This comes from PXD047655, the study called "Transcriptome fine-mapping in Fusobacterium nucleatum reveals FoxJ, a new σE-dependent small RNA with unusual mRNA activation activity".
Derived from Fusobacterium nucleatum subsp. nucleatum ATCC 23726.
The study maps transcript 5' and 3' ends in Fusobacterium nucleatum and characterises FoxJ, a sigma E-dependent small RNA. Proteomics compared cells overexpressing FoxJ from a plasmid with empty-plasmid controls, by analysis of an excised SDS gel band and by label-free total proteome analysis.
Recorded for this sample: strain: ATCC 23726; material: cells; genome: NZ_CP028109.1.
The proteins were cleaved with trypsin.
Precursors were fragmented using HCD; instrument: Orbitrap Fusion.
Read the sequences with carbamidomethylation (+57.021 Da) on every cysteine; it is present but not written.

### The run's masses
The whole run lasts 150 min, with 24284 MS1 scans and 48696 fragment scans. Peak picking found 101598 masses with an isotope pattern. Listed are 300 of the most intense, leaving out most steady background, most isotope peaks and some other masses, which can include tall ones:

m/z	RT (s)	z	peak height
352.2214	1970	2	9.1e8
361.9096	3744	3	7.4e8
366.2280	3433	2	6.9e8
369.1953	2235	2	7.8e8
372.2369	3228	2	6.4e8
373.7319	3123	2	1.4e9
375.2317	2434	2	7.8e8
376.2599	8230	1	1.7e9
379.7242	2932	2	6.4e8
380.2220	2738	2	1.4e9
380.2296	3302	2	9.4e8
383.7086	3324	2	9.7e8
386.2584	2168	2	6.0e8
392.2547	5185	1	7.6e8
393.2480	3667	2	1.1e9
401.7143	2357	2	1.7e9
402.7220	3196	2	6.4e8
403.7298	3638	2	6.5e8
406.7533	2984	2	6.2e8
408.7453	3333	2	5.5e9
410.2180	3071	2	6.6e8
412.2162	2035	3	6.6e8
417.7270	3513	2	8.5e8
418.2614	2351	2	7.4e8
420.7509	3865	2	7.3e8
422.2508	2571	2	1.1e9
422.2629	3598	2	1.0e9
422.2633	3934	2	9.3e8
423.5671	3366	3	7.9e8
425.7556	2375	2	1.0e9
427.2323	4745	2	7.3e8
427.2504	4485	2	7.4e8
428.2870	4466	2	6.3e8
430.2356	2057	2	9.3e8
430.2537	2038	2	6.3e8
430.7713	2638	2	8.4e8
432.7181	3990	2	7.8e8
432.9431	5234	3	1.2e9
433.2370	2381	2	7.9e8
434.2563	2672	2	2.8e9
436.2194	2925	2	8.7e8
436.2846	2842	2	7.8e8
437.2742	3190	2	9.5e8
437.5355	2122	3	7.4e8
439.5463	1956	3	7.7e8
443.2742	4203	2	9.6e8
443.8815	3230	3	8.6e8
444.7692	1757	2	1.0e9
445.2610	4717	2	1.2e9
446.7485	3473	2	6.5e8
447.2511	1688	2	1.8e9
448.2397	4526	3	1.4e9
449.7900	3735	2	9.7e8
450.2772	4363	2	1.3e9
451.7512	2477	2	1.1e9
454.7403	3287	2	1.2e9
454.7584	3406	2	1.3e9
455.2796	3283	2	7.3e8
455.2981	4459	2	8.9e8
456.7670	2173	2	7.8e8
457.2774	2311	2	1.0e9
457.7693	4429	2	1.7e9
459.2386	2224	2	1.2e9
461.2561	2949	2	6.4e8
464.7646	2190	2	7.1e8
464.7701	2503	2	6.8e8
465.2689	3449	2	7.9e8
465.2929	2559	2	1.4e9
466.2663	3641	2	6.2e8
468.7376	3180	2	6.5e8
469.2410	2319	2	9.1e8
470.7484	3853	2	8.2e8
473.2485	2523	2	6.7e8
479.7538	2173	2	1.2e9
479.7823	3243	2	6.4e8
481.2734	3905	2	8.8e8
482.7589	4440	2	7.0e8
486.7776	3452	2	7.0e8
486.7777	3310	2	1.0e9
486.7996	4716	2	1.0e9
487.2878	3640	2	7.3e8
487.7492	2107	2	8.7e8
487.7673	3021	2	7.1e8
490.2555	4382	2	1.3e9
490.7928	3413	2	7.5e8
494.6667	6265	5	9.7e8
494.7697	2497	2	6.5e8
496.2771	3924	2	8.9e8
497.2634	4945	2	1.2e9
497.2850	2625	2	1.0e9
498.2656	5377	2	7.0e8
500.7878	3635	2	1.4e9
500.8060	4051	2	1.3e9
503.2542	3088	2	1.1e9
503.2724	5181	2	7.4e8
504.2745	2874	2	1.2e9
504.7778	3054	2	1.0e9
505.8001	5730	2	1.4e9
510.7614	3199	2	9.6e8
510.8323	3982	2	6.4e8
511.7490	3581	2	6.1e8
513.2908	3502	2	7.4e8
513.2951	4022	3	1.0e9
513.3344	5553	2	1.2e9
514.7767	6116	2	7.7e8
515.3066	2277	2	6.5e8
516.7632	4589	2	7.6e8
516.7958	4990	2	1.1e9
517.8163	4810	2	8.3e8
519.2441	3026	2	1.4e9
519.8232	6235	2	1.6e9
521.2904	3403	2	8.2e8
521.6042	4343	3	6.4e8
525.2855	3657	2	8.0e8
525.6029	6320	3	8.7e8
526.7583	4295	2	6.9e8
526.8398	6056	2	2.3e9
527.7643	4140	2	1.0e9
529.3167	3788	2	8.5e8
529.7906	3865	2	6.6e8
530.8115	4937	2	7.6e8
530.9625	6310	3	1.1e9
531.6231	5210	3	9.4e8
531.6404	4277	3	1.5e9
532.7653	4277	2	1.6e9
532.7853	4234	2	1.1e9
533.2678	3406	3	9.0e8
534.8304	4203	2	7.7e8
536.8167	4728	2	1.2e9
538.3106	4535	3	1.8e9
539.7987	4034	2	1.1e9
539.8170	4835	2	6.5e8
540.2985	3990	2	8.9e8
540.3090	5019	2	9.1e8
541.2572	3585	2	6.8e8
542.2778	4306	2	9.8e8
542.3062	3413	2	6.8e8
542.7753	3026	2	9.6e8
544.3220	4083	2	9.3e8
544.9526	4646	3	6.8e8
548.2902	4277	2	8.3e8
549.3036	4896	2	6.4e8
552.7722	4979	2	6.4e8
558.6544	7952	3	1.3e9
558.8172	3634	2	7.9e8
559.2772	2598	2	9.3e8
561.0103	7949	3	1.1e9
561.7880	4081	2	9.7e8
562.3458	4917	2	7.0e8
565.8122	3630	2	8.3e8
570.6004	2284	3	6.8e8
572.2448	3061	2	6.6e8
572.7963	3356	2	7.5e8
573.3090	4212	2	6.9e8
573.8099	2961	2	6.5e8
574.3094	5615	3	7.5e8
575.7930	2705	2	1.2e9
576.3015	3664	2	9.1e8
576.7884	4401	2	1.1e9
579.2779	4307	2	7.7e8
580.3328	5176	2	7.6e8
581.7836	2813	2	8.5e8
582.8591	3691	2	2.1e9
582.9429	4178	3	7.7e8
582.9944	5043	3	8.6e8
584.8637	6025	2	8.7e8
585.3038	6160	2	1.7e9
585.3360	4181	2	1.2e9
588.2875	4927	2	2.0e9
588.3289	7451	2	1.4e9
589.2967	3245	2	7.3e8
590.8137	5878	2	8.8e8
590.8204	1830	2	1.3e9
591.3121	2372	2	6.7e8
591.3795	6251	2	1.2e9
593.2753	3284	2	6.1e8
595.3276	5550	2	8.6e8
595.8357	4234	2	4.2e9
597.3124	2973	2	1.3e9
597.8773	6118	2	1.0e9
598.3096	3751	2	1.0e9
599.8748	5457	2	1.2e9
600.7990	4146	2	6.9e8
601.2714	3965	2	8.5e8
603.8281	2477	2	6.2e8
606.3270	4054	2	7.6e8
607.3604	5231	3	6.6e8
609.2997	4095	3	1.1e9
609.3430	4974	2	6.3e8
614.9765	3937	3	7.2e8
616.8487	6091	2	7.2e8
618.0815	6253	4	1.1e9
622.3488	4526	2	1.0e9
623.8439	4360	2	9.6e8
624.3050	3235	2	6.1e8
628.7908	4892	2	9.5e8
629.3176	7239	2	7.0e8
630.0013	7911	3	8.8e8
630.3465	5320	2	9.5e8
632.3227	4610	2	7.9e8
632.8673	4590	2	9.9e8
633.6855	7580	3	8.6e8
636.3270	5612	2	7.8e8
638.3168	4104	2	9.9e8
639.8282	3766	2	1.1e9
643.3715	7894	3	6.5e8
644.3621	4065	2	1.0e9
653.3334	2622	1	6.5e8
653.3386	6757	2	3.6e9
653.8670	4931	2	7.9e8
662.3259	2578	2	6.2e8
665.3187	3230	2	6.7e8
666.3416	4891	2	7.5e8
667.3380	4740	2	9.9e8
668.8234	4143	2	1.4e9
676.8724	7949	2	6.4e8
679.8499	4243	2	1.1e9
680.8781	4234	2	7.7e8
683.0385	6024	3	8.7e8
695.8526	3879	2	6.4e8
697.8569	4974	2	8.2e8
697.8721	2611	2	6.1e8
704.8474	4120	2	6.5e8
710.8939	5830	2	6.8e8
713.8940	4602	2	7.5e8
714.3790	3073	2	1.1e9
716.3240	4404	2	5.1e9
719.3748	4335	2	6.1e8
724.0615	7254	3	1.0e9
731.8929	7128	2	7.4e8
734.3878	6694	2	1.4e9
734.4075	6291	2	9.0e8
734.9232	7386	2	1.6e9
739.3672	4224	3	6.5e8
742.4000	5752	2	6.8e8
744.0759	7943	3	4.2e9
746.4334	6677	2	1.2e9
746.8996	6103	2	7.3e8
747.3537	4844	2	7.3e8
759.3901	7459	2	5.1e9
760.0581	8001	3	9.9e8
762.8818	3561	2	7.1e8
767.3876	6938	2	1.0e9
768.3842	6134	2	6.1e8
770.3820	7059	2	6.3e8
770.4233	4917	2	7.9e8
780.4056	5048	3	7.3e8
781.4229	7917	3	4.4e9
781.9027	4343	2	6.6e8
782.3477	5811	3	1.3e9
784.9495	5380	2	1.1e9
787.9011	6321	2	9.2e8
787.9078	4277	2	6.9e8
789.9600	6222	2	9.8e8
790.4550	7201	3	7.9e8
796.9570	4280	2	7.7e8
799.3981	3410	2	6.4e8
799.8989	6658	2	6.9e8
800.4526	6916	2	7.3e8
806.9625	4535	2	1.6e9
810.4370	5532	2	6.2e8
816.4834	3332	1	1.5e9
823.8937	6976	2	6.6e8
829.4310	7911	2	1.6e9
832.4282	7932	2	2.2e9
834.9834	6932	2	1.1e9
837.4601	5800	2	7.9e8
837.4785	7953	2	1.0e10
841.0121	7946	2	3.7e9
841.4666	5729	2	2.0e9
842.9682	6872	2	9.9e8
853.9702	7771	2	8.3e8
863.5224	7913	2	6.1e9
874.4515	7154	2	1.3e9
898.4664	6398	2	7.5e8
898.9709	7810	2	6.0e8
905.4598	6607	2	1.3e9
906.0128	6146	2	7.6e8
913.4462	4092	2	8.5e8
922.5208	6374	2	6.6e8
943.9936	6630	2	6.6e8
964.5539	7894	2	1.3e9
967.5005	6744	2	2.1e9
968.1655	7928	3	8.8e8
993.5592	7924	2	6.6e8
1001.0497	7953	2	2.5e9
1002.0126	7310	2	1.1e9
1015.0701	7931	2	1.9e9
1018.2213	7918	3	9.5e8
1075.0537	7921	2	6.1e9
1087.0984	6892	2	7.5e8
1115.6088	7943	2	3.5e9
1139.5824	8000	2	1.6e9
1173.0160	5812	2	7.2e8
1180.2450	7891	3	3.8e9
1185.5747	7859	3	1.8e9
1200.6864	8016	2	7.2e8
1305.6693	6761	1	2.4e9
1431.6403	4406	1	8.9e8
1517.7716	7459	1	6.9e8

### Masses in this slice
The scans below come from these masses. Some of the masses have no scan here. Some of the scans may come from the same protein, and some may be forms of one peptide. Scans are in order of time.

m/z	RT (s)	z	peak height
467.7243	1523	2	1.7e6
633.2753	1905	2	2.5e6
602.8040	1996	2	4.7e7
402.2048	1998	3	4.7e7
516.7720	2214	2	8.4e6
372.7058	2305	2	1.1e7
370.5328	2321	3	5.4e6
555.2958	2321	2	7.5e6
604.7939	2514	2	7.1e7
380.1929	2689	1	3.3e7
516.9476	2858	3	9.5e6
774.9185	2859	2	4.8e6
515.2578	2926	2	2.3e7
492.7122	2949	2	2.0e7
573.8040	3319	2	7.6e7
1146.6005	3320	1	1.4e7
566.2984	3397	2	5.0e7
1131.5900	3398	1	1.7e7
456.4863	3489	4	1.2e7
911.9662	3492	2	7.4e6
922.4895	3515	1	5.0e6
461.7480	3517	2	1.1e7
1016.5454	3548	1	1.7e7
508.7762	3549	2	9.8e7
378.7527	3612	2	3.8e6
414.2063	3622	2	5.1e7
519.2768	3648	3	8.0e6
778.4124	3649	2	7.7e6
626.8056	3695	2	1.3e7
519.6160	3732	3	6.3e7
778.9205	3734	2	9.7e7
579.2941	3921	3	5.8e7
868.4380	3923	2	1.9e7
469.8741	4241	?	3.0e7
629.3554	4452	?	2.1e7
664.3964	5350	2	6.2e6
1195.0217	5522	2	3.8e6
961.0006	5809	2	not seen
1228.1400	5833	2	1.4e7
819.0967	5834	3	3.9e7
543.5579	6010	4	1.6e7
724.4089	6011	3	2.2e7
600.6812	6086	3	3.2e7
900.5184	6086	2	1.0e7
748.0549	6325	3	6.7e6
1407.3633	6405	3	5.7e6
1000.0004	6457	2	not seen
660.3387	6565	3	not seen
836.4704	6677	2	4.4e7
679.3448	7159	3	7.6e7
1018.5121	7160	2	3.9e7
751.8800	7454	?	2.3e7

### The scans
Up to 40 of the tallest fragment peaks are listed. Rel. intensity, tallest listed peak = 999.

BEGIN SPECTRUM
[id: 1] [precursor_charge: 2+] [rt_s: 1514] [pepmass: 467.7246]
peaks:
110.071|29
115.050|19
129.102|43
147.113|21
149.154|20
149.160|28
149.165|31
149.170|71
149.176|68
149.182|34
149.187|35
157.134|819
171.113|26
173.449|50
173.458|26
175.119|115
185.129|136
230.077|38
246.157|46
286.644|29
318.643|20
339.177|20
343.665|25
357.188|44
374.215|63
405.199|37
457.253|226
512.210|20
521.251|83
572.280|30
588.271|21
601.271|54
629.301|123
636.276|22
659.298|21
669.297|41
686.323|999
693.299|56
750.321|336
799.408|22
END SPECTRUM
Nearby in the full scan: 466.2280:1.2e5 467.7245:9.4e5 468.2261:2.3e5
Candidate: ALGGDM(ox)QAR
Probability: 0.99
Not ruled out: none close
Interpreted peaks: internal GG (115.050) | a2+ (157.134) | internal LG (171.113) | y1+ (175.119) | b2+ (185.129) | internal GGD (230.077) | y2+ (246.157) | y5-CH4SO++ (286.644) | y5++ (318.643) | y3-NH3+ (357.188) | y3+ (374.215) | y4-CH4SO+ (457.253) | y4+ (521.251) | y5-CH4SO+ (572.280) | y6-CH4SO+ (629.301) | y5+ (636.276) | y7-CH4SO+ (686.323) | y6+ (693.299) | y7+ (750.321) | y8-CH4SO+ (799.408)

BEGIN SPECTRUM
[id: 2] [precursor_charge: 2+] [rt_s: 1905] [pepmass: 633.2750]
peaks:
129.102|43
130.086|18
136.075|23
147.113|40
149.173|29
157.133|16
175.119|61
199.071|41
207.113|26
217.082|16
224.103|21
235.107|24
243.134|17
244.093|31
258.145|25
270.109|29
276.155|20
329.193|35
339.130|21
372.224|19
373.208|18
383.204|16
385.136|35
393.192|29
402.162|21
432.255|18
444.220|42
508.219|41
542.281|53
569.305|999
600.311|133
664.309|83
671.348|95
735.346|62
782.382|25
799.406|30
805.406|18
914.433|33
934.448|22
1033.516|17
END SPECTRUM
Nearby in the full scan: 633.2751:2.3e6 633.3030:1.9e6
Candidate: ESADQAGVDAM(ox)R
Probability: 0.99
Not ruled out: none close
Interpreted peaks: y1+ (175.119) | b2-H2O+ (199.071) | b2+ (217.082) | b3-H2O+ (270.109) | y3-CH4SO+ (329.193) | b4-H2O+ (385.136) | y3+ (393.192) | y4-CH4SO+ (444.220) | y4+ (508.219) | y6-CH4SO+ (600.311) | y6+ (664.309) | y7-CH4SO+ (671.348) | y7+ (735.346) | y8-CH4SO+ (799.406) | y9-CH4SO+ (914.433)

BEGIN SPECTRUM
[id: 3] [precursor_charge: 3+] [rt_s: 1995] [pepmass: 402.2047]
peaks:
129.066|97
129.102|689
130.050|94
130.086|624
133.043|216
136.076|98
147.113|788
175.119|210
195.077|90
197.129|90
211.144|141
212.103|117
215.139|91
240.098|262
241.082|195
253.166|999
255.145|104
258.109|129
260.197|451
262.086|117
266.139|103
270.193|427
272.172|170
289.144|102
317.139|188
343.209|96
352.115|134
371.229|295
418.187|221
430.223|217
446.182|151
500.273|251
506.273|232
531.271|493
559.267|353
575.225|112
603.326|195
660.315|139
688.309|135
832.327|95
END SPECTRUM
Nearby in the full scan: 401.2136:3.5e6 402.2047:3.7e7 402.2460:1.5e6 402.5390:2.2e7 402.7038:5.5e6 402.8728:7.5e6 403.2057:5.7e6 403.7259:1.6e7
Candidate: LRCEEQELK
Probability: 0.99
Not ruled out: none close
Interpreted peaks: y1-H2O+ (129.102) | y1-NH3+ (130.086) | immonium C(cam) (133.043) | y1+ (147.113) | internal EQ-H2O (240.098) | b2-NH3+ (253.166) | internal EQ (258.109) | y2+ (260.197) | b2+ (270.193) | internal RC-CO (289.144) | internal RC (317.139) | y3-H2O+ (371.229) | b3+ (430.223) | internal RCE (446.182) | y4-NH3+ (500.273) | a4+ (531.271) | b4+ (559.267) | internal RCEE (575.225) | a5+ (660.315) | b5+ (688.309)

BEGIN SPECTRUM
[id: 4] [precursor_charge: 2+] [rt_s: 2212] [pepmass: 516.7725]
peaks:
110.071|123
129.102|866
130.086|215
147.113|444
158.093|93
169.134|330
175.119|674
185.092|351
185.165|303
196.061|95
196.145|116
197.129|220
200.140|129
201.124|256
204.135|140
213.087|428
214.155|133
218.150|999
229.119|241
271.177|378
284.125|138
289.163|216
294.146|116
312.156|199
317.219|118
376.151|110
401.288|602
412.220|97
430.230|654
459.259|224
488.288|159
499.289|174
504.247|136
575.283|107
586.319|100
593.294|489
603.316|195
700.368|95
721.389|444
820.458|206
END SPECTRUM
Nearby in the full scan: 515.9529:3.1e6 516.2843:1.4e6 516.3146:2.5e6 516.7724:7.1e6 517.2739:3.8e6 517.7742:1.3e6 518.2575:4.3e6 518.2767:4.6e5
Candidate: DPVKYPDAK
Probability: 0.99
Not ruled out: none close
Interpreted peaks: y1-H2O+ (129.102) | y1-NH3+ (130.086) | y1+ (147.113) | internal PV-CO (169.134) | a2+ (185.092) | internal PV (197.129) | y2-H2O+ (200.140) | y2-NH3+ (201.124) | b2+ (213.087) | y2+ (218.150) | internal PDA (284.125) | b3-H2O+ (294.146) | b3+ (312.156) | internal YPD (376.151) | y4-H2O+ (412.220) | y4+ (430.230) | y8++ (459.259) | internal PVKY (488.288) | internal KYPD (504.247) | y5-H2O+ (575.283) | y5+ (593.294) | b5+ (603.316) | b6+ (700.368) | y6+ (721.389) | y7+ (820.458)

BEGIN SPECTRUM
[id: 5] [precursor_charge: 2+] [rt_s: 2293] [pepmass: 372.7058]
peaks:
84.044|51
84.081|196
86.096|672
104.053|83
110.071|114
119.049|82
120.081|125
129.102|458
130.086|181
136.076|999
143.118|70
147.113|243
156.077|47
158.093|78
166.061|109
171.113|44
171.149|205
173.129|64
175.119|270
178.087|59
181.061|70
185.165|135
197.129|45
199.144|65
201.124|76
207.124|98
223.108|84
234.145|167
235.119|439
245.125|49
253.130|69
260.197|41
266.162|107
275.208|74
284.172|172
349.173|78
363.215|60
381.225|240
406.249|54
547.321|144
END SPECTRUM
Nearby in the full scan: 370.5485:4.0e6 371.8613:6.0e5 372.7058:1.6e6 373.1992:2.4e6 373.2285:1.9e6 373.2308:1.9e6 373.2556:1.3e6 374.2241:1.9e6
Candidate: no reliable match

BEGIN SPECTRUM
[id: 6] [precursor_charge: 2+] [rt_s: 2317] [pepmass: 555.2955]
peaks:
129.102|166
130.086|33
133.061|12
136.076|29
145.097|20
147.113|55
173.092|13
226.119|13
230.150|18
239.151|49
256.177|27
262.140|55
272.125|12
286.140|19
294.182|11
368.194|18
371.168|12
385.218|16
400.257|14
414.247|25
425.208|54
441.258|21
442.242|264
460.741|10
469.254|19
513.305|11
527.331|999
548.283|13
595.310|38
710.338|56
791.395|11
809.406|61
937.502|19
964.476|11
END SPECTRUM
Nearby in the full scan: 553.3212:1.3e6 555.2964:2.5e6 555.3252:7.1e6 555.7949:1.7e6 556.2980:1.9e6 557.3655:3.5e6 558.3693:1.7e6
Candidate: ATKVDGIYDK
Probability: 0.99
Not ruled out: none close
Interpreted peaks: y1-H2O+ (129.102) | y1-NH3+ (130.086) | immonium Y (136.076) | a2+ (145.097) | y1+ (147.113) | b2+ (173.092) | y2+ (262.140) | internal VDG (272.125) | internal DGI (286.140) | b4+ (400.257) | y3+ (425.208) | y8-NH3++ (460.741) | y8++ (469.254) | y5+ (595.310) | y6+ (710.338) | y7-H2O+ (791.395) | y7+ (809.406) | y8+ (937.502)

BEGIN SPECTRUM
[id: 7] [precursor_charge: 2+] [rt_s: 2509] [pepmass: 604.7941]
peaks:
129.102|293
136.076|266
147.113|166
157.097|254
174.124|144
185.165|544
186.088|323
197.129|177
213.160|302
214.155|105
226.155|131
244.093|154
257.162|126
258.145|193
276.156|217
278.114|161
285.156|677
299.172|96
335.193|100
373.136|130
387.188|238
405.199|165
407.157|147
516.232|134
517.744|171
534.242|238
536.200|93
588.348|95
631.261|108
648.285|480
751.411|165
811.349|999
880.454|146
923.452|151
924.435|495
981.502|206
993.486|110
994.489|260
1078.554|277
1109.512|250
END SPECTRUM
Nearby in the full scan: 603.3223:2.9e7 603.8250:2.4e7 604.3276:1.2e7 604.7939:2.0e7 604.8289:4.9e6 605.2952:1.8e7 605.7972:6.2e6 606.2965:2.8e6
Candidate: VGQIYNEEEK
Probability: 0.99
Not ruled out: none close
Interpreted peaks: a2+ (129.102) | immonium Y (136.076) | y1+ (147.113) | b2+ (157.097) | internal GQ (186.088) | internal NE (244.093) | a3+ (257.162) | y2-H2O+ (258.145) | y2+ (276.156) | internal YN (278.114) | b3+ (285.156) | internal GQI (299.172) | internal NEE (373.136) | y3-H2O+ (387.188) | y3+ (405.199) | internal YNE (407.157) | y4-H2O+ (516.232) | y8-H2O++ (517.744) | y4+ (534.242) | internal YNEE (536.200) | y5-NH3+ (631.261) | y5+ (648.285) | y6+ (811.349) | y7+ (924.435) | y9+ (1109.512)

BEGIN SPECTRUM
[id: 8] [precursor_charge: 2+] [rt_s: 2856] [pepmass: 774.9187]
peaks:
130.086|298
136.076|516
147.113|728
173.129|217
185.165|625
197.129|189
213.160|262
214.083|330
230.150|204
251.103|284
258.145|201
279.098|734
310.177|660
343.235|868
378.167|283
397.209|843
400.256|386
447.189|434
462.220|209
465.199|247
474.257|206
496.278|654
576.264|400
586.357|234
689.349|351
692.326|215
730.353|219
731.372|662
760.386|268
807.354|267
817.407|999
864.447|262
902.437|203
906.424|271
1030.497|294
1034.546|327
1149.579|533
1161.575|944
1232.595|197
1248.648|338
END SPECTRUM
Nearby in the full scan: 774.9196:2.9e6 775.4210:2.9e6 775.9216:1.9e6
Against scan 6, the neutral mass is about 439.25 Da heavier. Shared peaks include scan 6's b4+ and y1+. Moved by the same mass: scan 6's y3+ to 864.447 (y7+ here), y5+ to 1034.546 (y9+ here), y6+ to 1149.579 (y10+ here), y7+ to 1248.648 (y11+ here).
Candidate: ATKVDGIYDKDPVK
Probability: 0.99
Not ruled out: none close
Interpreted peaks: y1-NH3+ (130.086) | immonium Y (136.076) | y1+ (147.113) | y3+ (343.235) | b4+ (400.256) | y5+ (586.357) | y7+ (864.447) | y9+ (1034.546) | y10+ (1149.579) | y11+ (1248.648)

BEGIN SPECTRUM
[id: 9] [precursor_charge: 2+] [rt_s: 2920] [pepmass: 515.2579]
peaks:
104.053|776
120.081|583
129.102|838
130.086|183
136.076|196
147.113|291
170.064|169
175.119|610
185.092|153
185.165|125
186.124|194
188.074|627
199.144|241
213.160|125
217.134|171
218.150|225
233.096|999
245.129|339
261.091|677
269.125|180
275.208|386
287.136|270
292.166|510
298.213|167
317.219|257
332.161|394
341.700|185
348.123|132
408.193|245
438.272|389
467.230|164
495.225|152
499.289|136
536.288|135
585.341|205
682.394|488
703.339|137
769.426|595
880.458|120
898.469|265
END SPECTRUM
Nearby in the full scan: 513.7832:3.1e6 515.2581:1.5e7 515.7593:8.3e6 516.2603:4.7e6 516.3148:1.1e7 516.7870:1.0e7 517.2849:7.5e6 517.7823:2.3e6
Candidate: MESPFYKK
Probability: 0.99
Not ruled out: none close
Interpreted peaks: immonium M (104.053) | immonium F (120.081) | y1-H2O+ (129.102) | y1-NH3+ (130.086) | immonium Y (136.076) | y1+ (147.113) | internal SP (185.092) | internal PF-CO (217.134) | a2+ (233.096) | internal PF (245.129) | b2+ (261.091) | y2+ (275.208) | internal YK (292.166) | internal SPF (332.161) | y5++ (341.700) | b3+ (348.123) | internal PFY (408.193) | y3+ (438.272) | internal SPFY (495.225) | internal PFYK (536.288) | y4+ (585.341) | y5+ (682.394) | y6+ (769.426) | y7-H2O+ (880.458) | y7+ (898.469)

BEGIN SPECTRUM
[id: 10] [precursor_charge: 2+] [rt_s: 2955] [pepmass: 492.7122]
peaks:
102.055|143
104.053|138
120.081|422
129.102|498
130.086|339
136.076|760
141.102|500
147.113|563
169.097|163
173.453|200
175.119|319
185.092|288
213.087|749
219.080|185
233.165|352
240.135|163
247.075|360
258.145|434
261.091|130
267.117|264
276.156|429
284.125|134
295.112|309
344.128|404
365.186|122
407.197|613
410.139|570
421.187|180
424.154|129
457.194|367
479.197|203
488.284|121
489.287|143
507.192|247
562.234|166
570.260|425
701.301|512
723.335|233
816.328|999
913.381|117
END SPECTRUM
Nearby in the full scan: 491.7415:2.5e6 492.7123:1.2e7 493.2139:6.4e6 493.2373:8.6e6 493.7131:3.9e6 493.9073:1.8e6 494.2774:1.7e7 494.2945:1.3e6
Candidate: APDMYMEK
Probability: 0.99
Not ruled out: none close
Interpreted peaks: immonium E (102.055) | immonium M (104.053) | y1-H2O+ (129.102) | y1-NH3+ (130.086) | immonium Y (136.076) | a2+ (141.102) | y1+ (147.113) | b2+ (169.097) | internal PD-CO (185.092) | internal PD (213.087) | internal DM-CO (219.080) | internal DM (247.075) | y2-H2O+ (258.145) | internal ME (261.091) | internal MY-CO (267.117) | y2+ (276.156) | b3+ (284.125) | internal MY (295.112) | internal PDM (344.128) | y3+ (407.197) | internal DMY (410.139) | internal YME (424.154) | y7++ (457.194) | internal PDMY (507.192) | y4+ (570.260) | y5+ (701.301) | y6+ (816.328) | y7+ (913.381)

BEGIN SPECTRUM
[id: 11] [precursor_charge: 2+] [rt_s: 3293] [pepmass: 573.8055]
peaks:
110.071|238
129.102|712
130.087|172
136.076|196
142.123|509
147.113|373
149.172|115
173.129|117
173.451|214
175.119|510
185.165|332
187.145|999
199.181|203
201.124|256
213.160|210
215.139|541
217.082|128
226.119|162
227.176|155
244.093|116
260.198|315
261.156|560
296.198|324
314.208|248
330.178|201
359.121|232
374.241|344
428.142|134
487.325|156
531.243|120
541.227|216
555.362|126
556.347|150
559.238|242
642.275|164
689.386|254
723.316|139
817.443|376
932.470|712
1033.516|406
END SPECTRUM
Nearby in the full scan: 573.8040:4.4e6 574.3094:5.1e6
Candidate: ITDGADSLINK
Probability: 0.99
Not ruled out: none close
Interpreted peaks: y1-H2O+ (129.102) | y1-NH3+ (130.087) | y1+ (147.113) | internal SL-CO (173.129) | a2+ (187.145) | internal LI-CO (199.181) | internal SL (201.124) | b2+ (215.139) | internal TD (217.082) | internal LI (227.176) | internal DGA (244.093) | y2+ (261.156) | internal SLI-H2O (296.198) | internal SLI (314.208) | internal DGAD (359.121) | y3+ (374.241) | y4+ (487.325) | y5-H2O+ (556.347) | b7-H2O+ (642.275) | y6+ (689.386) | y8+ (817.443) | y9+ (932.470) | y10+ (1033.516)

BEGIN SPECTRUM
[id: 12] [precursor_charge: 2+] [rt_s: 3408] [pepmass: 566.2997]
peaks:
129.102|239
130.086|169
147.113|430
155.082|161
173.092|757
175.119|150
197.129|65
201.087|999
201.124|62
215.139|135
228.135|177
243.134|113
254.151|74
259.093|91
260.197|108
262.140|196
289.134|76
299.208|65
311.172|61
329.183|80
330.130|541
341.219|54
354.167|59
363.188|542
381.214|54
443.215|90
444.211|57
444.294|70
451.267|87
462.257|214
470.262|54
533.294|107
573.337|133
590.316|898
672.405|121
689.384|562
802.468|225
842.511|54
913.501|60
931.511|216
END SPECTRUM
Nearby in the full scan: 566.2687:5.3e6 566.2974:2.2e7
Candidate: AEELVGAVTDK
Probability: 0.99
Not ruled out: none close
Interpreted peaks: y1-H2O+ (129.102) | y1-NH3+ (130.086) | y1+ (147.113) | a2+ (173.092) | b2+ (201.087) | internal VT (201.124) | internal EL-CO (215.139) | internal VGA (228.135) | internal EL (243.134) | internal EE (259.093) | y2+ (262.140) | internal GAVT (329.183) | b3+ (330.130) | internal LVGA (341.219) | y3+ (363.188) | b4+ (443.215) | y4+ (462.257) | y5+ (533.294) | y6+ (590.316) | y7+ (689.384) | y8+ (802.468) | y9-H2O+ (913.501) | y9+ (931.511)

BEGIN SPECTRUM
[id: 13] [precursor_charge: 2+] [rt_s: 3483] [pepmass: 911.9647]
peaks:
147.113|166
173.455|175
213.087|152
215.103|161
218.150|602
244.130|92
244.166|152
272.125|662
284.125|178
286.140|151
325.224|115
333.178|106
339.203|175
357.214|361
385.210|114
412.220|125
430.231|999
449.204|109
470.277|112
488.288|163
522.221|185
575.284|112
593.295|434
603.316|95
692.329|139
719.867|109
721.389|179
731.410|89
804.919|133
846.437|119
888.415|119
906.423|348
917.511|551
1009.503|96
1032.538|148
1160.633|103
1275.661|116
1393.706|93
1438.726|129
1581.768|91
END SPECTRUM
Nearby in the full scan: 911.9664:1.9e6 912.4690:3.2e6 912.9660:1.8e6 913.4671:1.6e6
Relative to scan 4, the neutral mass is about 790.38 Da heavier. Shared peaks include scan 4's y1+, y2+, y4+, y5+ and y6+. Shifted by that mass: that scan's b5+ to 1393.706 (b12+ here).
Candidate: VDGIYDKDPVKYPDAK
Probability: 0.99
Not ruled out: none close
Interpreted peaks: y1+ (147.113) | internal DP (213.087) | b2+ (215.103) | y2+ (218.150) | a3+ (244.130) | b3+ (272.125) | internal PDA (284.125) | internal DGI (286.140) | internal PVK (325.224) | y3+ (333.178) | a4+ (357.214) | b4+ (385.210) | y4-H2O+ (412.220) | y4+ (430.231) | internal DGIY (449.204) | internal PVKY (488.288) | internal YDKD (522.221) | y5-H2O+ (575.284) | y5+ (593.295) | y12++ (719.867) | y6+ (721.389) | y14++ (804.919) | b8-H2O+ (888.415) | b8+ (906.423) | y8+ (917.511) | y9+ (1032.538) | y10+ (1160.633) | y11+ (1275.661) | b12+ (1393.706) | y12+ (1438.726)

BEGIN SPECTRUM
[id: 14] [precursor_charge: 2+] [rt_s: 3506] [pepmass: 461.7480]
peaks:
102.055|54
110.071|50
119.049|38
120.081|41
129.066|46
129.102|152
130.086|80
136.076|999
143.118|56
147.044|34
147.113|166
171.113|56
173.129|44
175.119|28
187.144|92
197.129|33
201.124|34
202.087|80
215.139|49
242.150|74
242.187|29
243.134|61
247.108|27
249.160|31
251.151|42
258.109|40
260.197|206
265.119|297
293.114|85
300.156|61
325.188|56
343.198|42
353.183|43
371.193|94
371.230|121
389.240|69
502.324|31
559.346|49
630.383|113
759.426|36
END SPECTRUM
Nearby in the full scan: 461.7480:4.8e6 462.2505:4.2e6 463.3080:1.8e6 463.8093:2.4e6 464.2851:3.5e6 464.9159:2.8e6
Candidate: YEAGIELK
Probability: 0.99
Not ruled out: none close
Interpreted peaks: immonium E (102.055) | internal AG (129.066) | y1-H2O+ (129.102) | y1-NH3+ (130.086) | immonium Y (136.076) | internal GI-CO (143.118) | y1+ (147.113) | internal GI (171.113) | internal IE-CO (215.139) | internal AGI (242.150) | y2-H2O+ (242.187) | internal IE (243.134) | internal EAG (258.109) | y2+ (260.197) | a2+ (265.119) | b2+ (293.114) | internal GIE (300.156) | internal EAGI (371.193) | y3-H2O+ (371.230) | y3+ (389.240) | y4+ (502.324) | y5+ (559.346) | y6+ (630.383) | y7+ (759.426)

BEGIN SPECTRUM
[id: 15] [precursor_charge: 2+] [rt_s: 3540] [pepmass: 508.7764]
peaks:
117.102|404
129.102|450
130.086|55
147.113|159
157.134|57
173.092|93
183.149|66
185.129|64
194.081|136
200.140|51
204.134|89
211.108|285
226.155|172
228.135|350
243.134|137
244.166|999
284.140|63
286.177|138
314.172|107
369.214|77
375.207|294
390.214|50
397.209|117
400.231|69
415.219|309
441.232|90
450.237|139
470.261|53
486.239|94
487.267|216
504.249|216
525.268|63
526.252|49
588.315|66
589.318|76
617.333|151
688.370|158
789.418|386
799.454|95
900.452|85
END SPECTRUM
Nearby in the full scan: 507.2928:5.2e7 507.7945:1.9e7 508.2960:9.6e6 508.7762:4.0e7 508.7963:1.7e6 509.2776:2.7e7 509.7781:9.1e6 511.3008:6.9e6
Candidate: VQTAIEMPK
Probability: 0.99
Not ruled out: none close
Interpreted peaks: y1-H2O+ (129.102) | y1-NH3+ (130.086) | y1+ (147.113) | internal AI-CO (157.134) | internal TA (173.092) | internal AI (185.129) | a2+ (200.140) | b2-NH3+ (211.108) | y2-H2O+ (226.155) | b2+ (228.135) | internal IE (243.134) | y2+ (244.166) | internal TAI (286.177) | internal AIE (314.172) | y3+ (375.207) | internal TAIE (415.219) | y8-H2O++ (450.237) | y4-H2O+ (486.239) | y4+ (504.249) | y5+ (617.333) | y6+ (688.370) | y7+ (789.418) | y8-NH3+ (900.452)

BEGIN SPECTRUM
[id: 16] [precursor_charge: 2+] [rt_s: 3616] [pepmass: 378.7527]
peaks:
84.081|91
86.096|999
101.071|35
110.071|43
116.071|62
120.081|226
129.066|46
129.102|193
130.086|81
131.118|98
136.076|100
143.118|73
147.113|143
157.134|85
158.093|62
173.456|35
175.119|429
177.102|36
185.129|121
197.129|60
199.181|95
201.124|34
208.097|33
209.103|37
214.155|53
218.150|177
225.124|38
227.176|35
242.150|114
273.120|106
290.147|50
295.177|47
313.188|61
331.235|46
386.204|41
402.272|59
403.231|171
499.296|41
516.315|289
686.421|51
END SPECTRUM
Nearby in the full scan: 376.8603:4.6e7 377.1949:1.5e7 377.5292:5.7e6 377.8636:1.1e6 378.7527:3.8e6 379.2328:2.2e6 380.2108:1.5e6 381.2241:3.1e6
Candidate: IQIAIAK
Probability: 0.99
Not ruled out: none close
Interpreted peaks: immonium K-NH3 (84.081) | immonium L/I (86.096) | immonium Q (101.071) | y1-H2O+ (129.102) | y1-NH3+ (130.086) | y1+ (147.113) | y2-NH3+ (201.124) | a2+ (214.155) | y2+ (218.150) | b2-NH3+ (225.124) | b2+ (242.150) | internal QIA (313.188) | y3+ (331.235) | y4+ (402.272)

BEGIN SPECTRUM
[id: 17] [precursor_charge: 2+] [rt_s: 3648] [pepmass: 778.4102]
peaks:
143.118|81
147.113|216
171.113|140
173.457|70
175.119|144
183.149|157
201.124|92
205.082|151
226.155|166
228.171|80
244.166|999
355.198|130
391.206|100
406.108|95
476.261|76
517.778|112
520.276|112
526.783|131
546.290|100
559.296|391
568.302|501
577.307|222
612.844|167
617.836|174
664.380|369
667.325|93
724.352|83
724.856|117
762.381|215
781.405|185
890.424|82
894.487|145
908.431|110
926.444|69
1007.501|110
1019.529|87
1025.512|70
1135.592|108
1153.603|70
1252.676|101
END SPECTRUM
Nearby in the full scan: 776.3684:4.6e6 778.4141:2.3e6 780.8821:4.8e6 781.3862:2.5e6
Candidate: KVVMGEHIGTTVVAD
Probability: 0.99
Not ruled out: none close
Interpreted peaks: y2+ (205.082) | b2+ (228.171) | b7++ (391.206) | b9++ (476.261) | b10-H2O++ (517.778) | b10++ (526.783) | b11-H2O++ (568.302) | b11++ (577.307) | b12-H2O++ (617.836) | b7+ (781.405) | b8+ (894.487) | b11-H2O+ (1135.592) | b11+ (1153.603) | b12+ (1252.676)

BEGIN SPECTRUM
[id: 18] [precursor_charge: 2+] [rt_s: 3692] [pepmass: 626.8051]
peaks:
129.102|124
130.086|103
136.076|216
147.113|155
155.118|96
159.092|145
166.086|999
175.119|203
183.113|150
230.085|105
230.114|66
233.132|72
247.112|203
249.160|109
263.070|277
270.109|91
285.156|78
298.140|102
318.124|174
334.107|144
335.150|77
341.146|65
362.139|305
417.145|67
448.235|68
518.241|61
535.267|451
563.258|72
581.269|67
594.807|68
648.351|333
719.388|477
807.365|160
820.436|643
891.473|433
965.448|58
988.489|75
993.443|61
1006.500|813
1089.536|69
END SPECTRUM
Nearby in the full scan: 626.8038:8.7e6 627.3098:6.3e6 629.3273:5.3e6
Candidate: VM(ox)DATAISLCR
Probability: 0.99
Not ruled out: none close
Interpreted peaks: y1+ (175.119) | b2-CH4SO+ (183.113) | b2+ (247.112) | internal M(ox)D (263.070) | b3-CH4SO+ (298.140) | y2-NH3+ (318.124) | internal M(ox)DA (334.107) | y2+ (335.150) | b3+ (362.139) | y3+ (448.235) | y4-NH3+ (518.241) | y4+ (535.267) | prec-CH4SO++ (594.807) | y5+ (648.351) | y6+ (719.388) | y7+ (820.436) | y8+ (891.473) | y9-H2O+ (988.489) | y9+ (1006.500) | y10-CH4SO+ (1089.536)

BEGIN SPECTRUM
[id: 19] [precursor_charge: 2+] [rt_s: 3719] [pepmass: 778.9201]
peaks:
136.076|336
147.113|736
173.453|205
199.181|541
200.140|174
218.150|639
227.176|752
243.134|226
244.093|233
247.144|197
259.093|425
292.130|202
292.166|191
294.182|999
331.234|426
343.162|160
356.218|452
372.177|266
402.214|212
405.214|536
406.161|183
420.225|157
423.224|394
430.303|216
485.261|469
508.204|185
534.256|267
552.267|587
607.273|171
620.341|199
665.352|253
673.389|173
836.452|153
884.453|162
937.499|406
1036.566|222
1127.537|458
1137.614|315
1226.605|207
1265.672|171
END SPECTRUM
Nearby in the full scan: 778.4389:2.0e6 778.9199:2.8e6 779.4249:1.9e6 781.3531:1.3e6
Candidate: KYQTVTYNEVLAK
Probability: 0.99
Not ruled out: none close
Interpreted peaks: immonium Y (136.076) | y1+ (147.113) | y2-H2O+ (200.140) | y2+ (218.150) | internal NE (244.093) | internal YQ (292.130) | b2+ (292.166) | y3+ (331.234) | internal NEV (343.162) | b3-H2O+ (402.214) | b3+ (420.225) | y4+ (430.303) | internal TYNE (508.204) | b5+ (620.341) | y6+ (673.389) | y7+ (836.452) | b7+ (884.453) | y8+ (937.499) | y9+ (1036.566) | b9+ (1127.537) | y10+ (1137.614) | b10+ (1226.605) | y11+ (1265.672)

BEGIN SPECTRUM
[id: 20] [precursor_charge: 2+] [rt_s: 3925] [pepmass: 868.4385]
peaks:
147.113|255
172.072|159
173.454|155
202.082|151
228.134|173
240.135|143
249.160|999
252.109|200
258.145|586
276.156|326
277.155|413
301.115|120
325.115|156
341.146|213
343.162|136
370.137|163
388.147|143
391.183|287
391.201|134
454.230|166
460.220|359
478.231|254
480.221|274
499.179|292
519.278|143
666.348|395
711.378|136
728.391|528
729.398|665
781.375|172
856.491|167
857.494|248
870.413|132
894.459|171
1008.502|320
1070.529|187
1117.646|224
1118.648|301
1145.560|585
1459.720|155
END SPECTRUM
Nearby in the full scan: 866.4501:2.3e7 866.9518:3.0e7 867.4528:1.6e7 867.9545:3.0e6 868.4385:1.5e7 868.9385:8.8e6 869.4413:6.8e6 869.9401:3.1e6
Candidate: YINSIHNLDFKDEK
Probability: 0.99
Not ruled out: none close
Interpreted peaks: y1+ (147.113) | internal NS (202.082) | internal IN (228.134) | a2+ (249.160) | internal HN (252.109) | y2-H2O+ (258.145) | y2+ (276.156) | b2+ (277.155) | internal NLD (343.162) | y3+ (391.183) | b3+ (391.201) | b4-H2O+ (460.220) | b4+ (478.231) | internal HNLD (480.221) | y4+ (519.278) | y5+ (666.348) | y6+ (781.375) | y7+ (894.459) | y8+ (1008.502) | b9+ (1070.529) | y9+ (1145.560) | y12+ (1459.720)

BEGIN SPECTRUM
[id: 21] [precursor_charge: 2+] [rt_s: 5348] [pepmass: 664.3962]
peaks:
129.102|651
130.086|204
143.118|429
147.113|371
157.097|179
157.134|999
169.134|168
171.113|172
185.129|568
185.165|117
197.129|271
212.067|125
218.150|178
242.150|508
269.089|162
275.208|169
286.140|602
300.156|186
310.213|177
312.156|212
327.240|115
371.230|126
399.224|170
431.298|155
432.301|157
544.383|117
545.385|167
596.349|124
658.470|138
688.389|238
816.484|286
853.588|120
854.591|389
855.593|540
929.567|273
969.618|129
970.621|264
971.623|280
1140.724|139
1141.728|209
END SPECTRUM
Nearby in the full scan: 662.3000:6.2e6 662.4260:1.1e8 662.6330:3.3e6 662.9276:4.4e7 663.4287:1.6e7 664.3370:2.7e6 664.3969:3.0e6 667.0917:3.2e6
Candidate: VGEILKLEDLAK
Probability: 0.99
Not ruled out: none close
Interpreted peaks: a2+ (129.102) | y1-NH3+ (130.086) | y1+ (147.113) | b2+ (157.097) | y2+ (218.150) | b3+ (286.140) | internal GEI (300.156) | a4+ (371.230) | b4+ (399.224) | y6+ (688.389) | y7+ (816.484) | y8+ (929.567)

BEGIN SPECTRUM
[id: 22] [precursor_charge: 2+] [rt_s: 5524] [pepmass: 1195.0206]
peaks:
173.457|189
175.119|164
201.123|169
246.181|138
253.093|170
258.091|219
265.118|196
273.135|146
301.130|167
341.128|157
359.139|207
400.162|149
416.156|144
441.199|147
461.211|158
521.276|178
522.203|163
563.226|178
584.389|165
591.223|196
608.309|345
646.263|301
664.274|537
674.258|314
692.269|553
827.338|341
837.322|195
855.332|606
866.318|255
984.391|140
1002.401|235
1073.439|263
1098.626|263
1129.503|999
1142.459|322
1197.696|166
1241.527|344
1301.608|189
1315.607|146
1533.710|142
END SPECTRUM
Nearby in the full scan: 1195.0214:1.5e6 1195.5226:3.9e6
Candidate: unknown

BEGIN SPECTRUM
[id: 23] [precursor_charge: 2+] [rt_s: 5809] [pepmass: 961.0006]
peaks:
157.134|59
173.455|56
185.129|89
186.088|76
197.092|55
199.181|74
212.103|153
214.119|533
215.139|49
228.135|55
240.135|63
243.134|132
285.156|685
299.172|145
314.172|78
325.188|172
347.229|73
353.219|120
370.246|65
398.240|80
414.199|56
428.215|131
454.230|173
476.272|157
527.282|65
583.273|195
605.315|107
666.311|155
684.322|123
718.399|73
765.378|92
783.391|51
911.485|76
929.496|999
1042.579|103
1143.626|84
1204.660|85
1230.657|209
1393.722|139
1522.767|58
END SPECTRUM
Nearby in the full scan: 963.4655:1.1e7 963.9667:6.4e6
Candidate: no reliable match
A peptide near this m/z would explain some peaks: VNALEYSTIPNLEETVK, charge 2, m/z 960.50; its peaks: b2+ (214.119) | b3+ (285.156) | y3+ (347.229) | b4+ (398.240) | y4+ (476.272) | b5+ (527.282) | y5+ (605.315) | y6+ (718.399) | y8+ (929.496) | y9+ (1042.579) | y10+ (1143.626) | y11+ (1230.657) | y12+ (1393.722) | y13+ (1522.767)

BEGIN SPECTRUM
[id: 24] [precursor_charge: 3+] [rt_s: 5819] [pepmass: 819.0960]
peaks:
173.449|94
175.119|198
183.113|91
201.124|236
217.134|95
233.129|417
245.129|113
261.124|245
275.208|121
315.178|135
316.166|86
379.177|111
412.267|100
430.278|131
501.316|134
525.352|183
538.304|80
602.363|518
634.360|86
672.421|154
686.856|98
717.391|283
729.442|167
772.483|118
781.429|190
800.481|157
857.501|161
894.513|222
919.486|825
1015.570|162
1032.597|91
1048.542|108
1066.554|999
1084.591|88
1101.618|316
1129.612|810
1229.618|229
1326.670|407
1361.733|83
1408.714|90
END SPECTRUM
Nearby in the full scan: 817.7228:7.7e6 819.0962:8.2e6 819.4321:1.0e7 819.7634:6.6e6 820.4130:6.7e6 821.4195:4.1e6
Candidate: GRVVIFGAGTGNPYFTTDTAAALR
Probability: 0.99
Not ruled out: none close
Interpreted peaks: y1+ (175.119) | internal PY-CO (233.129) | internal PY (261.124) | b4+ (412.267) | y4+ (430.278) | y5+ (501.316) | b5+ (525.352) | y6+ (602.363) | b6+ (672.421) | b14-NH3++ (686.856) | y7+ (717.391) | b7+ (729.442) | a8+ (772.483) | b8+ (800.481) | b9+ (857.501) | y9+ (919.486) | b11+ (1015.570) | y10-H2O+ (1048.542) | y10+ (1066.554) | a12+ (1101.618) | b12+ (1129.612) | y11+ (1229.618) | y12+ (1326.670)

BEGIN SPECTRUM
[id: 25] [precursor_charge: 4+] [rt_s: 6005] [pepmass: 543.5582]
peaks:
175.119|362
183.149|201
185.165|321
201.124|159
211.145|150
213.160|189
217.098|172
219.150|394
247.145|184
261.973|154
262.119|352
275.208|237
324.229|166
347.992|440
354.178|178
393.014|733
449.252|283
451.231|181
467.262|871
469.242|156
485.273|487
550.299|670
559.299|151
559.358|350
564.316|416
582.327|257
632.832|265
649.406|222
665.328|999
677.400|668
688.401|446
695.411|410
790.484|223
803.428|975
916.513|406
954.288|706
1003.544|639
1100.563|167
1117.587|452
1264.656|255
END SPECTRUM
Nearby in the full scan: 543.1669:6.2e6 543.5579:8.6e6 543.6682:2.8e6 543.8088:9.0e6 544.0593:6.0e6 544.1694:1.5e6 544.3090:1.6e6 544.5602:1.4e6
Candidate: ENKLPIIVFNSLDEGNLKK
Probability: 0.99
Not ruled out: none close
Interpreted peaks: internal LP-CO (183.149) | internal IV-CO (185.165) | internal SL (201.124) | internal LP (211.145) | internal IV (213.160) | internal VF-CO (219.150) | internal VF (247.145) | internal FN (262.119) | y2+ (275.208) | internal LPI (324.229) | b3-H2O+ (354.178) | b4-H2O+ (467.262) | b4+ (485.273) | y10++ (559.299) | y5+ (559.358) | b5-H2O+ (564.316) | b5+ (582.327) | y11++ (632.832) | b6-H2O+ (677.400) | y6+ (688.401) | b6+ (695.411) | b7-H2O+ (790.484) | y7+ (803.428) | y8+ (916.513) | y9+ (1003.544) | y10-NH3+ (1100.563) | y10+ (1117.587) | y11+ (1264.656)

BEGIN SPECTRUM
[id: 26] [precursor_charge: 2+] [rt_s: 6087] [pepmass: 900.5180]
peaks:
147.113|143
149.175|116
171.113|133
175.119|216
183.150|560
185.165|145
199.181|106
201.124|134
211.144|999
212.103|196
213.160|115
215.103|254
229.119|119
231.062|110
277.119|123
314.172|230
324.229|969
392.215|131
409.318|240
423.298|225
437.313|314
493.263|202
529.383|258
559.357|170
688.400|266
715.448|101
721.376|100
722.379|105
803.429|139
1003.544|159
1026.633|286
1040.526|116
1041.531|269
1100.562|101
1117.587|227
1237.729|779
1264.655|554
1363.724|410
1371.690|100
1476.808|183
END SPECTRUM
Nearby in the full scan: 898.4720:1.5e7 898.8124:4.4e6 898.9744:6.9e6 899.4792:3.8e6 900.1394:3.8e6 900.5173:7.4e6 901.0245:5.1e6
Relative to scan 25, the neutral mass is about 371.18 Da lighter. Shared peaks include scan 25's y5+, y6+, y7+, y9+, y10+ and y11+. Shifted by that mass: scan 25's b5+ to 211.144 (b2+ here), b6+ to 324.229 (b3+ here).
Candidate: LPIIVFNSLDEGNLKK
Probability: 0.99
Not ruled out: none close
Interpreted peaks: y1+ (147.113) | a2+ (183.150) | internal IV-CO (185.165) | internal SL (201.124) | b2+ (211.144) | internal IV (213.160) | internal LD (229.119) | b3+ (324.229) | a4+ (409.318) | internal PIIV (423.298) | b4+ (437.313) | y5+ (559.357) | y6+ (688.400) | y7+ (803.429) | y9+ (1003.544) | y10-NH3+ (1100.562) | y10+ (1117.587) | y11+ (1264.655) | y12+ (1363.724) | y13+ (1476.808)

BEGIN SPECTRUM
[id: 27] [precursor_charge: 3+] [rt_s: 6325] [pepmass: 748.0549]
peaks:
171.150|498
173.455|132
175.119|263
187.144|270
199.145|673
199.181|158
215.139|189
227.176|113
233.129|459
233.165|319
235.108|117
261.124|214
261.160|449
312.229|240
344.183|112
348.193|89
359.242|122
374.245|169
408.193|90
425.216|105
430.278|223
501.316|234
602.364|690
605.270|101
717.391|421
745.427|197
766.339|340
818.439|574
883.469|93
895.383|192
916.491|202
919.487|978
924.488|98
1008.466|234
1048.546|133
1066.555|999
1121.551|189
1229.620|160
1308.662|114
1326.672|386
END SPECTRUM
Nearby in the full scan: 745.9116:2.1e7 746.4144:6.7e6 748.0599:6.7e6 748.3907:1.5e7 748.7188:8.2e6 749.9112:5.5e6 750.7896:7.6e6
Compared with scan 24, this peptide measures about 213.12 Da lighter. Shared peaks include scan 24's y4+, y5+, y6+, y7+, y9+, y10+, y11+ and y12+. Shifted by that mass: that scan's b4+ to 199.145 (b2+ here), b5+ to 312.229 (b3+ here), b12+ to 916.491 (b10+ here).
Candidate: VVIFGAGTGNPYFTTDTAAALR
Probability: 0.99
Not ruled out: none close
Interpreted peaks: a2+ (171.150) | y1+ (175.119) | b2+ (199.145) | internal PY-CO (233.129) | internal IF-CO (233.165) | internal PY (261.124) | internal IF (261.160) | b3+ (312.229) | y3+ (359.242) | internal PYF (408.193) | y4+ (430.278) | y5+ (501.316) | y6+ (602.364) | y7+ (717.391) | b8+ (745.427) | y8+ (818.439) | b10+ (916.491) | y9+ (919.487) | y10-H2O+ (1048.546) | y10+ (1066.555) | y11+ (1229.620) | y12-H2O+ (1308.662) | y12+ (1326.672)

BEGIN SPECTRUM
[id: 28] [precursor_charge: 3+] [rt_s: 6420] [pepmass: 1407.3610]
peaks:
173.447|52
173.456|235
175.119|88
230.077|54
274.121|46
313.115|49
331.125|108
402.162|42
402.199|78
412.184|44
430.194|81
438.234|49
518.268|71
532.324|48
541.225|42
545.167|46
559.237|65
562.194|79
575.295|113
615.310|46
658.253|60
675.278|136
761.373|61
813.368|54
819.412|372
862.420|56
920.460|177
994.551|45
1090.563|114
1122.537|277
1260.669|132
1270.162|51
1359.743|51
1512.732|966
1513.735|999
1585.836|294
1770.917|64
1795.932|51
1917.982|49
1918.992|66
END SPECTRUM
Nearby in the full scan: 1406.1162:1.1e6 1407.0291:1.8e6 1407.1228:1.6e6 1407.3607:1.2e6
Candidate: unidentified

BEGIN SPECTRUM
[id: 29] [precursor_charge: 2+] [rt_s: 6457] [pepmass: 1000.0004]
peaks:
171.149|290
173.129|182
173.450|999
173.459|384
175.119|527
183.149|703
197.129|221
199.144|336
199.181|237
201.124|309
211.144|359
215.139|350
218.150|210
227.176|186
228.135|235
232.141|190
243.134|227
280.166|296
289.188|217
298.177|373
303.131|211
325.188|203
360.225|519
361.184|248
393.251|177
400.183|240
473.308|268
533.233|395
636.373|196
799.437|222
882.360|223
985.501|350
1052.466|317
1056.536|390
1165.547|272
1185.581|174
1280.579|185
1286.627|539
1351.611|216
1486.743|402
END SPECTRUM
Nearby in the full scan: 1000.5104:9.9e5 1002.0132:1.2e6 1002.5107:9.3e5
Candidate: STNPISLTEAGEYYIAAAK
Probability: 0.90
Not ruled out: none close
Interpreted peaks: y2-NH3+ (201.124) | y2+ (218.150) | internal PIS-H2O (280.166) | y3+ (289.188) | internal PIS (298.177) | b3+ (303.131) | internal NPI (325.188) | y4+ (360.225) | b4+ (400.183) | y5+ (473.308) | y6+ (636.373) | y7+ (799.437) | y9+ (985.501) | y10+ (1056.536) | y11+ (1185.581) | y12+ (1286.627) | y14+ (1486.743)
Likely co-fragmented peptide: VVVGYEADLGLAYDGDADR, charge 2, m/z 999.48; its peaks: y1+ (175.119) | b2+ (199.144) | y3+ (361.184) | y5+ (533.233) | y8+ (882.360) | y10+ (1052.466) | y11+ (1165.547) | y12+ (1280.579) | y13+ (1351.611)

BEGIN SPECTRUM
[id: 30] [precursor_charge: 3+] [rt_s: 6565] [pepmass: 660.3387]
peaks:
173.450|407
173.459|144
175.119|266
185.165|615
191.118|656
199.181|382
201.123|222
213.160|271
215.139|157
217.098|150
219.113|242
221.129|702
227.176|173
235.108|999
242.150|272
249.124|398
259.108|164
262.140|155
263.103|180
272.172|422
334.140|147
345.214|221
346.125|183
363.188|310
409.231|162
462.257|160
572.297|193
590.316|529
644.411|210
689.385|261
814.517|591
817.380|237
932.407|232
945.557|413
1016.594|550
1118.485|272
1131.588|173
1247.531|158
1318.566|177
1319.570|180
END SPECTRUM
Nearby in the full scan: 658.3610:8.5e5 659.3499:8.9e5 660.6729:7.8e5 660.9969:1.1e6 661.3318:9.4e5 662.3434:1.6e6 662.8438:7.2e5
Relative to scan 12, the neutral mass is about 847.41 Da heavier. Shared peaks include scan 12's y2+, y3+, y4+, y6+ and y7+.
Candidate: AFDDLTGKAEELVGAVTDK
Probability: 0.90
Not ruled out: none close
Interpreted peaks: a2+ (191.118) | b2+ (219.113) | y2+ (262.140) | b3+ (334.140) | y3+ (363.188) | y4+ (462.257) | y6+ (590.316) | y7+ (689.385) | y11+ (1131.588)

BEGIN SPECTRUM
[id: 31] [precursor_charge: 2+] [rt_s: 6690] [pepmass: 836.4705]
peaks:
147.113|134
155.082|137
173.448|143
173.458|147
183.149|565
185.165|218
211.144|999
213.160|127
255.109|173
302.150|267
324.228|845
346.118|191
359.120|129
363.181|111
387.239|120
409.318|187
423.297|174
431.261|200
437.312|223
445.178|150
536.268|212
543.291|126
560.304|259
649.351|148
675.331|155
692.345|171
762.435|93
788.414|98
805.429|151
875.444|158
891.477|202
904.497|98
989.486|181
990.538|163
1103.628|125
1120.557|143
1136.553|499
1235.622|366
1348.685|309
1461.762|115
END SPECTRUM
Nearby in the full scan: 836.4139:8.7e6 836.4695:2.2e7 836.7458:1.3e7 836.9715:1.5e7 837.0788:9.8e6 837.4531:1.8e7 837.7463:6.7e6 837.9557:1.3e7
Against scan 26, the neutral mass is about 128.10 Da lighter. Recurring here: that scan's b2+, b3+, b4+ and y1+. Shifted by that mass: scan 26's y5+ to 431.261 (y4+ here), y6+ to 560.304 (y5+ here), y7+ to 675.331 (y6+ here), y9+ to 875.444 (y8+ here), y10+ to 989.486 (y9+ here).
Candidate: LPIIVFNSLDEGNLK
Probability: 0.99
Not ruled out: none close
Interpreted peaks: y1+ (147.113) | a2+ (183.149) | internal IV-CO (185.165) | b2+ (211.144) | internal IV (213.160) | b3+ (324.228) | a4+ (409.318) | internal PIIV (423.297) | y4+ (431.261) | b4+ (437.312) | y5+ (560.304) | y6+ (675.331) | y7+ (788.414) | y8+ (875.444) | y9+ (989.486) | y10+ (1136.553) | y11+ (1235.622)
Likely co-fragmented peptide: ANCVAPGFIQTPMTDVLSEDTIK, charge 3, m/z 836.41; its peaks: b3+ (346.118) | y6+ (692.345) | y7+ (805.429) | y8+ (904.497)

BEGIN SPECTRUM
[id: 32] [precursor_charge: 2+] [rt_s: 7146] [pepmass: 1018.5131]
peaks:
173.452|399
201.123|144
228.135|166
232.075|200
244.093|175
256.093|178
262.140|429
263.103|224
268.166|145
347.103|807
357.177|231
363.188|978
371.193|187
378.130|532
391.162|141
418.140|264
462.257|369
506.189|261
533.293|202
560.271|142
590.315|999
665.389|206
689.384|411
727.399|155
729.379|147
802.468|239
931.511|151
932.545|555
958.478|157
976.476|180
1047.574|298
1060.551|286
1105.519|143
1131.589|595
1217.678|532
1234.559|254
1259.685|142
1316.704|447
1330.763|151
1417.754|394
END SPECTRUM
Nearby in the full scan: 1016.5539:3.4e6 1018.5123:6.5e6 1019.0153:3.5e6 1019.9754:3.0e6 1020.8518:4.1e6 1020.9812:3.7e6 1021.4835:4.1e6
Against scan 30, this peptide measures about 57.02 Da heavier. The peaks in common include scan 30's y2+, y3+, y4+, y6+, y7+ and y11+. Shifted by that mass: that scan's b3+ to 391.162 (b4+ here).
Candidate: GAFDDLTGKAEELVGAVTDK
Probability: 0.99
Not ruled out: none close
Interpreted peaks: internal VT (201.123) | internal VGA (228.135) | y2+ (262.140) | internal FD (263.103) | y3+ (363.188) | internal FDD (378.130) | b4+ (391.162) | y4+ (462.257) | b5+ (506.189) | y5+ (533.293) | y6+ (590.315) | y7+ (689.384) | y8+ (802.468) | y9+ (931.511) | b10+ (976.476) | y10+ (1060.551) | b11+ (1105.519) | y11+ (1131.589) | b12+ (1234.559) | y12+ (1259.685) | y13+ (1316.704) | y14+ (1417.754)

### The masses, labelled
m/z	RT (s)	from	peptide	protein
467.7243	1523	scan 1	ALGGDM(ox)QAR	glpX
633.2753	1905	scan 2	ESADQAGVDAM(ox)R	glpX
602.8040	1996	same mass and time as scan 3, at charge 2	LRCEEQELK	glpX
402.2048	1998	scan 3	LRCEEQELK	glpX
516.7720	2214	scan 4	DPVKYPDAK	pyrH
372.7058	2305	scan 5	unknown	-
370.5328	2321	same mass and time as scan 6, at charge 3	ATKVDGIYDK	pyrH
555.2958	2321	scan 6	ATKVDGIYDK	pyrH
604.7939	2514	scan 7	VGQIYNEEEK	glpX
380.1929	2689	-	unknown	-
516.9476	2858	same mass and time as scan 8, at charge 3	ATKVDGIYDKDPVK	pyrH
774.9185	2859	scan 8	ATKVDGIYDKDPVK	pyrH
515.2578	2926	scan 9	MESPFYKK	pyrH
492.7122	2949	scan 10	APDMYMEK	glpX
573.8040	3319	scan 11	ITDGADSLINK	Late embryogenesis abundant protein (D5RE16)
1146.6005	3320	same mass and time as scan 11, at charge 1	ITDGADSLINK	Late embryogenesis abundant protein (D5RE16)
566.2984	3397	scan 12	AEELVGAVTDK	Late embryogenesis abundant protein (D5RE16)
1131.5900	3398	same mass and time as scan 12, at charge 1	AEELVGAVTDK	Late embryogenesis abundant protein (D5RE16)
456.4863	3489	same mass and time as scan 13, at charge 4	VDGIYDKDPVKYPDAK	pyrH
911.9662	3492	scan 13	VDGIYDKDPVKYPDAK	pyrH
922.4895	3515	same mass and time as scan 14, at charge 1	YEAGIELK	smpB
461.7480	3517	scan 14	YEAGIELK	smpB
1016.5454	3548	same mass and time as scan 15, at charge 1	VQTAIEMPK	pyrH
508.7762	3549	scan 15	VQTAIEMPK	pyrH
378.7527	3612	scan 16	IQIAIAK	smpB
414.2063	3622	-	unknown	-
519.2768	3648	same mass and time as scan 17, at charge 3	KVVMGEHIGTTVVAD	pyrH
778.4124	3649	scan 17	KVVMGEHIGTTVVAD	pyrH
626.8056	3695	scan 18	VM(ox)DATAISLCR	pyrH
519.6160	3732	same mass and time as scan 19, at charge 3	KYQTVTYNEVLAK	pyrH
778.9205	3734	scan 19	KYQTVTYNEVLAK	pyrH
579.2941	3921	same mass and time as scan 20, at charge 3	YINSIHNLDFKDEK	glpX
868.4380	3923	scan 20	YINSIHNLDFKDEK	glpX
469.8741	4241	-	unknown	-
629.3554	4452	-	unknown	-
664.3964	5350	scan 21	VGEILKLEDLAK	glpX
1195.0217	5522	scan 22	unknown	-
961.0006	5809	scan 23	unknown	-
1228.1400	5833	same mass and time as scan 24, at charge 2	GRVVIFGAGTGNPYFTTDTAAALR	pyrH
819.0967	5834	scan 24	GRVVIFGAGTGNPYFTTDTAAALR	pyrH
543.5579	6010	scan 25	ENKLPIIVFNSLDEGNLKK	pyrH
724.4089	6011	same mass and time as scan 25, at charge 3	ENKLPIIVFNSLDEGNLKK	pyrH
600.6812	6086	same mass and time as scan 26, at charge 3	LPIIVFNSLDEGNLKK	pyrH
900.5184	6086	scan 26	LPIIVFNSLDEGNLKK	pyrH
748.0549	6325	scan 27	VVIFGAGTGNPYFTTDTAAALR	pyrH
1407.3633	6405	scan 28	unknown	-
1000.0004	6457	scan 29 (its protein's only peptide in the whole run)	STNPISLTEAGEYYIAAAK	Transcriptional regulator, LysR family (D5RAL1) (rests on one peptide)
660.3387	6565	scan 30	AFDDLTGKAEELVGAVTDK	Late embryogenesis abundant protein (D5RE16)
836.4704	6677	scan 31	LPIIVFNSLDEGNLK	pyrH
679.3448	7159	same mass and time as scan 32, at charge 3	GAFDDLTGKAEELVGAVTDK	Late embryogenesis abundant protein (D5RE16)
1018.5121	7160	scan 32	GAFDDLTGKAEELVGAVTDK	Late embryogenesis abundant protein (D5RE16)
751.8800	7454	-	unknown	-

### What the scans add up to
- Scans 1, 2, 3, 7, 10, 20 and 21: 7 peptides of Fructose-1,6-bisphosphatase (glpX, D5RCD7). These scans cover residues 30-41, 72-81, 125-132, 233-241, 264-284 and 327-340 of its 346 residues.
- Scans 4, 6, 8, 9, 13, 15, 17, 18, 19, 24, 25, 26, 27 and 31: 14 peptides of Uridylate kinase (pyrH, Q8R6G5). These scans cover residues 1-8, 101-109, 126-149, 161-192 and 196-239 of its 239 residues.
- Scans 11, 12, 30 and 32: 4 peptides of Late embryogenesis abundant protein (HMPREF0397_1451, D5RE16). These scans cover residues 2-21 and 84-94 of its 96 residues.
- Scans 14 and 16: 2 peptides of SsrA-binding protein (smpB, D5RAL7). These scans cover residues 19-26 and 113-119 of its 148 residues.